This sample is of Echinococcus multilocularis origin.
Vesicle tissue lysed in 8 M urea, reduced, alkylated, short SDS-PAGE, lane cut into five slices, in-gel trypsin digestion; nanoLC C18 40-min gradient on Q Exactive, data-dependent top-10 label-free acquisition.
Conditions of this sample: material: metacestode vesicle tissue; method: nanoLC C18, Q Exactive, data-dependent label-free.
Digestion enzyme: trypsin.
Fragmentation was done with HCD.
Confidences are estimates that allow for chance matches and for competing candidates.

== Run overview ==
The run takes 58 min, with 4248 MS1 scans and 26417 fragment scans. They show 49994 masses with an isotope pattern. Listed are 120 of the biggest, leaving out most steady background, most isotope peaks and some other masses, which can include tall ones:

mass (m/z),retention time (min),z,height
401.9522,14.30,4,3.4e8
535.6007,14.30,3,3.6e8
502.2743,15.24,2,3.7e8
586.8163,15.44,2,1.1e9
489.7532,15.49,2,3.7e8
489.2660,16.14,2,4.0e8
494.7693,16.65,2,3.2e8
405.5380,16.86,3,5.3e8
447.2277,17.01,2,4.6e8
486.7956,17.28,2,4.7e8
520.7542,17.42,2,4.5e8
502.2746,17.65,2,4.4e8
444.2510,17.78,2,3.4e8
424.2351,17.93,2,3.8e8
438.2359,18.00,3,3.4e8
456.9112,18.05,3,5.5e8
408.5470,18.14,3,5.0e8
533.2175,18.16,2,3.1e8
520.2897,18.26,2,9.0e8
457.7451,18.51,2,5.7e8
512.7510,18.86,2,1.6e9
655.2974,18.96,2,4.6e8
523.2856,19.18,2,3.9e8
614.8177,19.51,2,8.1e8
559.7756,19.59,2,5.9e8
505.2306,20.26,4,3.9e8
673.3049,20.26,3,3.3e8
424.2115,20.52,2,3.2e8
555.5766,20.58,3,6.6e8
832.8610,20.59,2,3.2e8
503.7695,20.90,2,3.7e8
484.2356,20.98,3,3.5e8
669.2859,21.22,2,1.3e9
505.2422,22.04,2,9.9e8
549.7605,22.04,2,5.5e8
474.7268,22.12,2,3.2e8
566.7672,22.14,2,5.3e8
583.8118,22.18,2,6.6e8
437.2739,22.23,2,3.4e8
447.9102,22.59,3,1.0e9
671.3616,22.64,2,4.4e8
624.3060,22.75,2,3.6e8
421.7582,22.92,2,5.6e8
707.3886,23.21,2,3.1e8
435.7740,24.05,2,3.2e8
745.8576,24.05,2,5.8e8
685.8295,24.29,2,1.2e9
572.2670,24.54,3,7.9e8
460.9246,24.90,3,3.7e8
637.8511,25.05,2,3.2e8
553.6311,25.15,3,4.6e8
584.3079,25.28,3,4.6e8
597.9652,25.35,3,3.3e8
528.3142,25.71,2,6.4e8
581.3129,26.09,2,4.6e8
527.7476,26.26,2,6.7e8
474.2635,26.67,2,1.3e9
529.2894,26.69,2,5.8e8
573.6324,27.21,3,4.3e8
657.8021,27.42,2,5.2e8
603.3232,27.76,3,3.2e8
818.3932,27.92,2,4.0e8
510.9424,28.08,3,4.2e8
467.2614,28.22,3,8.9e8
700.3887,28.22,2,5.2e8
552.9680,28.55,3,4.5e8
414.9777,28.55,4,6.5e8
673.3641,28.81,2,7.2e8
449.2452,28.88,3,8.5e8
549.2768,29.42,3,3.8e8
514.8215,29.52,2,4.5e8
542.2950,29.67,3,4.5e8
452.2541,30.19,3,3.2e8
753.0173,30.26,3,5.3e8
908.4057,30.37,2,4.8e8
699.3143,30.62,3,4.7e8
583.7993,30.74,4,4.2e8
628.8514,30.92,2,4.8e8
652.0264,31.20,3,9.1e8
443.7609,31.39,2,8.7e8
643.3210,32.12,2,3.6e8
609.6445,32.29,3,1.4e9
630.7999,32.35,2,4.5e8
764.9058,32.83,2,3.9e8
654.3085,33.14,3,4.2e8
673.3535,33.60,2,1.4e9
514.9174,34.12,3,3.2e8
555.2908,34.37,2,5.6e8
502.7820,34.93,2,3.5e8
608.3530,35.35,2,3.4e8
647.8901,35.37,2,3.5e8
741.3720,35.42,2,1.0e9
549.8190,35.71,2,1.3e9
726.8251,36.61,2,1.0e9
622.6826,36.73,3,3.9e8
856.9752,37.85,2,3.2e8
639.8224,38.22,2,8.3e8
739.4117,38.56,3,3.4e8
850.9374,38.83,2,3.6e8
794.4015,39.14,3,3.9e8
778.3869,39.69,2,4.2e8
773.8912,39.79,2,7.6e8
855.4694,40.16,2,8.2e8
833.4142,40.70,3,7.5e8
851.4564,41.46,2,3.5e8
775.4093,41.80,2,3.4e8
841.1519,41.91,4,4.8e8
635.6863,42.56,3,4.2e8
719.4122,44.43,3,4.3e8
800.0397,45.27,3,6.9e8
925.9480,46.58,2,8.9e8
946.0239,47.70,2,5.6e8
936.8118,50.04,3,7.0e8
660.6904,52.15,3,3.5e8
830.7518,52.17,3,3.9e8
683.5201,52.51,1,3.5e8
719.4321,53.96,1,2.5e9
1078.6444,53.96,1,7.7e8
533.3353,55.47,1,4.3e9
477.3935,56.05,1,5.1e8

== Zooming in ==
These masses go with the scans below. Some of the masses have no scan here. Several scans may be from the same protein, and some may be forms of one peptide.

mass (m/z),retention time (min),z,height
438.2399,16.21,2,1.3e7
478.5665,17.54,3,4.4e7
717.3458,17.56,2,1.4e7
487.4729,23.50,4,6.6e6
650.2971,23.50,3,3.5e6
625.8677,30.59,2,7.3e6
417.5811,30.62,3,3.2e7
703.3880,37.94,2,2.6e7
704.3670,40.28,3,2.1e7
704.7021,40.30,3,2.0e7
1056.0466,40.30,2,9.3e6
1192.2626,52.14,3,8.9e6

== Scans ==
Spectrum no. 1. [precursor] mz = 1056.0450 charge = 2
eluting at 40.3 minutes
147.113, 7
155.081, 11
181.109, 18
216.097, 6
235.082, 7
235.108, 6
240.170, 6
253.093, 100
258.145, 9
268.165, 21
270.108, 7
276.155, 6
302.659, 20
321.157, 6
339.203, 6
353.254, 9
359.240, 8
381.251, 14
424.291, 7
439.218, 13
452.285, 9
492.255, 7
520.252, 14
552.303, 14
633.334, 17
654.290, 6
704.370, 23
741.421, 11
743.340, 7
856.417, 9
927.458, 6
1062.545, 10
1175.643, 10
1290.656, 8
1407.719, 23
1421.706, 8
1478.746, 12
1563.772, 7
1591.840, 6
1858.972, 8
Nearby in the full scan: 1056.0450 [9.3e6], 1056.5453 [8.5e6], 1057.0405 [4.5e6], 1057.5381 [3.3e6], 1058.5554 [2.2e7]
What it could be:
1. HDPGIIAPLAC[Carbamidomethyl]ETAILYEK: 90%
Source protein: BRO1 domain containing protein BROX (EmuJ_000524700, A0A068Y483)
Matched peaks: 253.093 = b2 | 704.370 = b7 | 1407.719 = y12 | 268.165 = int(PGI) | 633.334 = b6 | 381.251 = int(PGII) | 520.252 = b5 | 552.303 = y4 | 439.218 = y3 | 1478.746 = y13 | 155.081 = int(PG) | 452.285 = int(PGIIA) | 258.145 = y2-H2O | 147.113 = y1 | 492.255 = a5 | 235.082 = b2-H2O | 270.108 = int(DPG) | 276.155 = y2 | 1591.840 = y14

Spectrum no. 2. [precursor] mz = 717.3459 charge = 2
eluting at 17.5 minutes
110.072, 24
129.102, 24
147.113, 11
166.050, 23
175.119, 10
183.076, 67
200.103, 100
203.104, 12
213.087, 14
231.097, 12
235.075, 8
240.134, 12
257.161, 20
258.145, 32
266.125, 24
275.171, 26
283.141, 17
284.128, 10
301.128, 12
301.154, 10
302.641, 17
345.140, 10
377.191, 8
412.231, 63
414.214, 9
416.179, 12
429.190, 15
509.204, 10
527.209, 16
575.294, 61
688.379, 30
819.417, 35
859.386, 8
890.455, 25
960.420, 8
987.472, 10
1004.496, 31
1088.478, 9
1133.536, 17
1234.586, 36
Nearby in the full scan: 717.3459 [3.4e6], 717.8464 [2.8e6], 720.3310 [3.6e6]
What it could be:
1. AQTENAMIYHQK: 99%
Source protein: BRO1 domain containing protein BROX (EmuJ_000524700, A0A068Y483)
Matched peaks: 200.103 = b2 | 183.076 = b2-NH3 | 412.231 = y3 | 575.294 = y4 | 1234.586 = y10 | 819.417 = y6 | 258.145 = y2-NH3 | 1004.496 = y8 | 688.379 = y5 | 275.171 = y2 | 890.455 = y7 | 110.072 = H immonium | 129.102 = y1-H2O | 266.125 = int(HQ) | 257.161 = y2-H2O | 1133.536 = y9 | 283.141 = b3-H2O | 527.209 = b5-NH3 | 429.190 = int(YHQ) | 213.087 = int(TE-H2O) | 231.097 = int(TE) | 203.104 = int(TE-CO) | 301.128 = int(YH) | 416.179 = int(TENA) | 147.113 = y1 | 987.472 = y8-NH3 | 284.128 = b3-NH3 | 301.154 = b3 | 345.140 = int(TEN) | 414.214 = int(IYH)

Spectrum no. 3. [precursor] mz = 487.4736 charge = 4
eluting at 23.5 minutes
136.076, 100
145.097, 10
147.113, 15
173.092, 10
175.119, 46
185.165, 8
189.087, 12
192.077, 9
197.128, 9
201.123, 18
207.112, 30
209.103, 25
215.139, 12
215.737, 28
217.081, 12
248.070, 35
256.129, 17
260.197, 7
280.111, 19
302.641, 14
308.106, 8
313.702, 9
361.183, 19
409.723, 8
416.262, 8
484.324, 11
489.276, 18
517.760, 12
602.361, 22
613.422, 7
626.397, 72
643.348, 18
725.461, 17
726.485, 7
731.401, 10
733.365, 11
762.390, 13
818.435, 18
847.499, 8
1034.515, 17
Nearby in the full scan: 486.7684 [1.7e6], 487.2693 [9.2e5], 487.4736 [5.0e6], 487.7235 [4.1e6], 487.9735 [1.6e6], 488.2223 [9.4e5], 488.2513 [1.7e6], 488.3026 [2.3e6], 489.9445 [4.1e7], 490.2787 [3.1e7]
What it could be:
1. AYAHC[Carbamidomethyl]FYSESELKADR: 90%
Source protein: BRO1 domain containing protein BROX (EmuJ_000524700, A0A068Y483)
Matched peaks: 136.076 = Y immonium | 175.119 = y1 | 207.112 = a2 | 209.103 = int(AH) | 602.361 = y5 | 361.183 = y3 | 280.111 = int(C[Carbamidomethyl]F-CO) | 489.276 = y4 | 818.435 = y7 | 1034.515 = y9 | 517.760 = y9 2+ | 189.087 = int(SE-CO) | 217.081 = int(SE) | 731.401 = y6 | 409.723 = y7 2+ | 308.106 = int(C[Carbamidomethyl]F)

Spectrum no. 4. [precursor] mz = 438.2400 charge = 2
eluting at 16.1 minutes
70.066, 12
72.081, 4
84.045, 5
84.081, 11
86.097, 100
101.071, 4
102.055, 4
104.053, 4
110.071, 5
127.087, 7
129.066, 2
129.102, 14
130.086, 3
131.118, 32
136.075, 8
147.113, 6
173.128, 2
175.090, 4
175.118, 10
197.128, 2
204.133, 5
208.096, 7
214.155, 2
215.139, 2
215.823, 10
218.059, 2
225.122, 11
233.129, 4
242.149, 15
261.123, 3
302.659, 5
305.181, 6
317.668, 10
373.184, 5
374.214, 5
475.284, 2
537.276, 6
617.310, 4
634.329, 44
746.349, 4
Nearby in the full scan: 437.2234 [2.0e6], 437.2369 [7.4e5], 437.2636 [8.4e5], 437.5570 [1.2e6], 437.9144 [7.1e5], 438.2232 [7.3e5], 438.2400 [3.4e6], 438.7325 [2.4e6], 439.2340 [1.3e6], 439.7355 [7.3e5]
What it could be:
1. LQPYAQR: 65%
Source protein: BRO1 domain containing protein BROX (EmuJ_000524700, A0A068Y483), if the peptide is right
Matched peaks: 86.097 = L/I immonium | 634.329 = y5 | 242.149 = b2 | 70.066 = P immonium | 225.122 = b2-NH3 | 317.668 = y5 2+ | 175.118 = y1 | 136.075 = Y immonium | 537.276 = y4 | 374.214 = y3 | 373.184 = y6-NH3 2+ | 84.045 = Q-NH3 immonium | 233.129 = int(PY-CO) | 101.071 = Q immonium | 261.123 = int(PY) | 214.155 = a2

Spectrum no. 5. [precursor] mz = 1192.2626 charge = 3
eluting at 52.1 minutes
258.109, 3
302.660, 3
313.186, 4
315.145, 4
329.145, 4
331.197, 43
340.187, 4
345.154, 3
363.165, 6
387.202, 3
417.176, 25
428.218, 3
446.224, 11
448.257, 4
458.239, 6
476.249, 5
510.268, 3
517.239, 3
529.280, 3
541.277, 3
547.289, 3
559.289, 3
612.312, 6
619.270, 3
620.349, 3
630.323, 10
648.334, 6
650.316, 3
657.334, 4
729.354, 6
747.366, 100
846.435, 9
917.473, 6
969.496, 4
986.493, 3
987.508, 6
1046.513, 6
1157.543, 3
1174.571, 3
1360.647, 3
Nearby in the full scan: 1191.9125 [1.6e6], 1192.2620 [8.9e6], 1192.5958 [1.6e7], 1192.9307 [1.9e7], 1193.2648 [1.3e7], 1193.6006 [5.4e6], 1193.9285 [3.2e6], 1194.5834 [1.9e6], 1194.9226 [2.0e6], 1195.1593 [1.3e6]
What it could be:
1. ASFGIATPELPQGLNFTIDELWQEAVPGFDPSK: 90%
Source protein: BRO1 domain containing protein BROX (EmuJ_000524700, A0A068Y483)
Matched peaks: 747.366 = y7 | 331.197 = y3 | 417.176 = int(PGFD) | 446.224 = y4 | 630.323 = b7-H2O | 846.435 = y8 | 917.473 = y9 | 458.239 = b5-H2O | 729.354 = y7-H2O | 363.165 = b4 | 987.508 = b10 | 1046.513 = y10 | 648.334 = b7 | 476.249 = b5 | 329.145 = int(QEA) | 969.496 = b10-H2O | 448.257 = a5 | 340.187 = int(PEL) | 313.186 = y3-H2O | 315.145 = int(WQ) | 657.334 = int(PQGLNF) | 1360.647 = y12 | 529.280 = b6-H2O | 547.289 = b6 | 258.109 = int(QE) | 650.316 = y6 | 1157.543 = y11-NH3 | 345.154 = b4-H2O | 510.268 = int(PQGLN) | 1174.571 = y11

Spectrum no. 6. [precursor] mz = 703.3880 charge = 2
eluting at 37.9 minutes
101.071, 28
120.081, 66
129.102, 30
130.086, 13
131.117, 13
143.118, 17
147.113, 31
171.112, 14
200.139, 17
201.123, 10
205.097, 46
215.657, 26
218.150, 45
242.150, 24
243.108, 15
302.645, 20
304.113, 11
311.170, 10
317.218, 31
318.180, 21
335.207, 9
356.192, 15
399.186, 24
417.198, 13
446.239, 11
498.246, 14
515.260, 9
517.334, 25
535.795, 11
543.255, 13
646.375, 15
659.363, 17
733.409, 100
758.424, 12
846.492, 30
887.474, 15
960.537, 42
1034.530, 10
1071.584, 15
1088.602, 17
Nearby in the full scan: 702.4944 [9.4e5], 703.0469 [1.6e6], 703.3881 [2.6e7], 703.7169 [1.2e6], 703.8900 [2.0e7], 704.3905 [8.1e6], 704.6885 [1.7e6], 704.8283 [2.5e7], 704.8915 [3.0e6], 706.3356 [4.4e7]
What it could be:
1. FGLQNISESLVAK: 99%
Source protein: BRO1 domain containing protein BROX (EmuJ_000524700, A0A068Y483)
Matched peaks: 733.409 = y7 | 120.081 = F immonium | 205.097 = b2 | 218.150 = y2 | 960.537 = y9 | 147.113 = y1 | 317.218 = y3 | 846.492 = y8 | 129.102 = y1-H2O | 101.071 = Q immonium | 517.334 = y5 | 242.150 = int(LQ) | 318.180 = b3 | 1088.602 = y10 | 200.139 = y2-H2O | 143.118 = int(GL-CO) | 646.375 = y6 | 243.108 = int(QN) | 356.192 = int(LQN) | 171.112 = int(GL) | 130.086 = y1-NH3 | 543.255 = b5-NH3 | 417.198 = int(ISES) | 304.113 = int(SES) | 535.795 = y10-H2O 2+ | 446.239 = b4 | 201.123 = y2-NH3

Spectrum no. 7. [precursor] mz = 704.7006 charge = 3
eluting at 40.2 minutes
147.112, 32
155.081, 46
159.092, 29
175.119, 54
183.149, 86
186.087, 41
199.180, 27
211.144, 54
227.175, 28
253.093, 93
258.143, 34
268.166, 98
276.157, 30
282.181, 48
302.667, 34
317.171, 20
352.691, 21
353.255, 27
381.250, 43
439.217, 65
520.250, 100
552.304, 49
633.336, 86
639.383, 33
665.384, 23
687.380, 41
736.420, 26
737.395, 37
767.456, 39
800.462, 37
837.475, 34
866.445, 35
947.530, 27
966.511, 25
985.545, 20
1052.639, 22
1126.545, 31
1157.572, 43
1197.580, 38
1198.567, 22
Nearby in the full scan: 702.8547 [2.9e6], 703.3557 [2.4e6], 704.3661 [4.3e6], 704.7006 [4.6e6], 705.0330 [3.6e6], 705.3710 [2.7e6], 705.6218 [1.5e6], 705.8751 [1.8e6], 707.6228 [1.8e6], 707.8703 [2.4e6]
What it could be:
1. HDPGIIAPLAC[Carbamidomethyl]ETAILYEK selected as M+1: 99%
Source protein: BRO1 domain containing protein BROX (EmuJ_000524700, A0A068Y483)
Matched peaks: 520.250 = b5 | 268.166 = int(PGI) | 253.093 = b2 | 633.336 = b6 | 183.149 = int(PL-CO) | 439.217 = y3 | 211.144 = int(PL) | 552.304 = y4 | 282.181 = int(IAP) | 155.081 = int(PG) | 381.250 = int(PGII) | 1197.580 = y10 | 258.143 = y2-H2O | 837.475 = y7 | 147.112 = y1 | 1126.545 = y9 | 276.157 = y2 | 227.175 = int(II) | 199.180 = int(II-CO) | 736.420 = y6 | 966.511 = y8 | 665.384 = y5 | 352.691 = b7 2+ | 317.171 = b6 2+ | 985.545 = b10

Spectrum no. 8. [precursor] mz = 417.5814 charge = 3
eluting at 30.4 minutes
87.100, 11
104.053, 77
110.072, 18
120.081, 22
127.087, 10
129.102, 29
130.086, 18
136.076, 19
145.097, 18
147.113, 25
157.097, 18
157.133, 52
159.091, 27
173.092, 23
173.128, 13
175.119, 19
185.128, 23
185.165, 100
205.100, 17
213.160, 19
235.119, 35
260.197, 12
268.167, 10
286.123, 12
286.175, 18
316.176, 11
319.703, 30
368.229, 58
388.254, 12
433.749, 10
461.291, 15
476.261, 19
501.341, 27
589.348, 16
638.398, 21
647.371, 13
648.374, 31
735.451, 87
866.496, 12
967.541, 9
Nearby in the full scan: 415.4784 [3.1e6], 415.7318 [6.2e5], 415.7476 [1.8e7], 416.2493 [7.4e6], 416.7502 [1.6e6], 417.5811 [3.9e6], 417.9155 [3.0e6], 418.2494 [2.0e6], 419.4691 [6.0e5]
What it could be:
1. VLATMPHLQLK: 99%
Source protein: BRO1 domain containing protein BROX (EmuJ_000524700, A0A068Y483)
Matched peaks: 185.165 = a2 | 735.451 = y6 | 104.053 = M immonium | 368.229 = y6 2+ | 157.133 = int(LA-CO) | 235.119 = int(PH) | 319.703 = y5 2+ | 129.102 = y1-H2O | 501.341 = y4 | 147.113 = y1 | 173.092 = int(AT) | 185.128 = int(LA) | 638.398 = y5 | 476.261 = int(PHLQ) | 213.160 = b2 | 130.086 = y1-NH3 | 145.097 = int(AT-CO) | 286.175 = int(LAT) | 110.072 = H immonium | 589.348 = int(PHLQL) | 388.254 = y3 | 260.197 = y2 | 866.496 = y7 | 433.749 = y7 2+ | 268.167 = int(LAT-H2O) | 967.541 = y8

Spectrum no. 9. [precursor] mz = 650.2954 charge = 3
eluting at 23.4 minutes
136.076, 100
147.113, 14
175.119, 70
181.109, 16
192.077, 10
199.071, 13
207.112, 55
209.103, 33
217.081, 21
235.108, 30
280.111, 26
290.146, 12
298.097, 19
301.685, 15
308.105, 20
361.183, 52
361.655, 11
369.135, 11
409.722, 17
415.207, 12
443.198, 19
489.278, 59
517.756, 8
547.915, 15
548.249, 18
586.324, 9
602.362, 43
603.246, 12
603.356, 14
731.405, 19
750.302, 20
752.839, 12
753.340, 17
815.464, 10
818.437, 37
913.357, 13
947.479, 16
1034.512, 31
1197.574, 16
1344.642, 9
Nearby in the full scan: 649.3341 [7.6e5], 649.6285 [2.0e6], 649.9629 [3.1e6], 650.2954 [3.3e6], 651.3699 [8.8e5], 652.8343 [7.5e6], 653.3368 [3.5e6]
What it could be:
1. AYAHC[Carbamidomethyl]FYSESELKADR selected as M+2: 99%
Source protein: BRO1 domain containing protein BROX (EmuJ_000524700, A0A068Y483)
Matched peaks: 136.076 = Y immonium | 175.119 = y1 | 489.278 = y4 | 207.112 = a2 | 361.183 = y3 | 602.362 = y5 | 818.437 = y7 | 209.103 = int(AH) | 1034.512 = y9 | 235.108 = b2 | 280.111 = int(C[Carbamidomethyl]F-CO) | 217.081 = int(SE) | 750.302 = b6 | 308.105 = int(C[Carbamidomethyl]F) | 731.405 = y6 | 298.097 = int(HC[Carbamidomethyl]) | 548.249 = y13 3+ isotope | 753.340 = y12 2+ isotope | 409.722 = y7 2+ | 181.109 = int(AH-CO) | 947.479 = y8 | 1197.574 = y10 | 547.915 = y13 3+ | 301.685 = y5 2+ | 199.071 = int(SE-H2O) | 913.357 = b7 | 752.839 = y12 2+ | 290.146 = y2 | 369.135 = int(AHC[Carbamidomethyl]) | 1344.642 = y11 | 517.756 = y9 2+

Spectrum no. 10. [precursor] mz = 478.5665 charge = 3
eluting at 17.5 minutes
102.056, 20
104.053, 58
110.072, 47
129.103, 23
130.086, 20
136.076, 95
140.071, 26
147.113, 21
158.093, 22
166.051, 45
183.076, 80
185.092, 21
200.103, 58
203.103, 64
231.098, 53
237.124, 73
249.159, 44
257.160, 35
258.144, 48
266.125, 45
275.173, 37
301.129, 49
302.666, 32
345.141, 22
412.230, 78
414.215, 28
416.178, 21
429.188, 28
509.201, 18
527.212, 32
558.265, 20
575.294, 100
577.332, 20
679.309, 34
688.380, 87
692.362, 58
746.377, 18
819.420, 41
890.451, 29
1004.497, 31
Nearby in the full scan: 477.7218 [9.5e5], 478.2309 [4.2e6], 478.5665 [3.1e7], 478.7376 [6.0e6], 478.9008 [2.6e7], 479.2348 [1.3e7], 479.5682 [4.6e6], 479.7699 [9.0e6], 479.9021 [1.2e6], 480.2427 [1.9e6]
The same neutral mass as scan 2, at another charge and at about the same time. The peaks in common include scan 2's y1, y2, y3, y4, y5, y6, y7 and y8.
What it could be:
1. AQTENAMIYHQK: 99%
Source protein: BRO1 domain containing protein BROX (EmuJ_000524700, A0A068Y483)
Matched peaks: 575.294 = y4 | 136.076 = Y immonium | 688.380 = y5 | 183.076 = b2-NH3 | 412.230 = y3 | 203.103 = int(TE-CO) | 200.103 = b2 | 104.053 = M immonium | 231.098 = int(TE) | 301.129 = int(YH) | 258.144 = y2-NH3 | 110.072 = H immonium | 266.125 = int(HQ) | 819.420 = y6 | 275.173 = y2 | 257.160 = y2-H2O | 527.212 = b5-NH3 | 1004.497 = y8 | 890.451 = y7 | 414.215 = int(IYH) | 429.188 = int(YHQ) | 129.103 = y1-H2O | 345.141 = int(TEN) | 147.113 = y1 | 416.178 = int(TENA) | 102.056 = E immonium | 558.265 = y4-NH3 | 130.086 = y1-NH3

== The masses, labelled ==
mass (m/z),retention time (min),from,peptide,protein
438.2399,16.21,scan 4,LQPYAQR (uncertain),"BRO1 domain containing protein BROX (A0A068Y483), if the peptide is right"
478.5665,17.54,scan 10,AQTENAMIYHQK,BRO1 domain containing protein BROX (A0A068Y483)
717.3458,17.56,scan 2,AQTENAMIYHQK,BRO1 domain containing protein BROX (A0A068Y483)
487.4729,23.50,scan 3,AYAHC[Carbamidomethyl]FYSESELKADR,BRO1 domain containing protein BROX (A0A068Y483)
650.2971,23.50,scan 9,AYAHC[Carbamidomethyl]FYSESELKADR selected as M+2,BRO1 domain containing protein BROX (A0A068Y483)
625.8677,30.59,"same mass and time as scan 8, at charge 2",VLATMPHLQLK,BRO1 domain containing protein BROX (A0A068Y483)
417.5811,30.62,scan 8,VLATMPHLQLK,BRO1 domain containing protein BROX (A0A068Y483)
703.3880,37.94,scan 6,FGLQNISESLVAK,BRO1 domain containing protein BROX (A0A068Y483)
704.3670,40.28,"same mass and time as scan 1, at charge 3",HDPGIIAPLAC[Carbamidomethyl]ETAILYEK,BRO1 domain containing protein BROX (A0A068Y483)
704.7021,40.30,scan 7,HDPGIIAPLAC[Carbamidomethyl]ETAILYEK selected as M+1,BRO1 domain containing protein BROX (A0A068Y483)
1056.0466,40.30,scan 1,HDPGIIAPLAC[Carbamidomethyl]ETAILYEK,BRO1 domain containing protein BROX (A0A068Y483)
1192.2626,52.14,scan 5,ASFGIATPELPQGLNFTIDELWQEAVPGFDPSK,BRO1 domain containing protein BROX (A0A068Y483)

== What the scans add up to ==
- Scans 1, 2, 3, 5, 6, 7, 8, 9 and 10: 6 peptides of BRO1 domain containing protein BROX (EmuJ_000524700, A0A068Y483). These scans cover residues 243-261, 264-276, 290-305 and 355-410 of its 454 residues. Scan 4 may belong here too.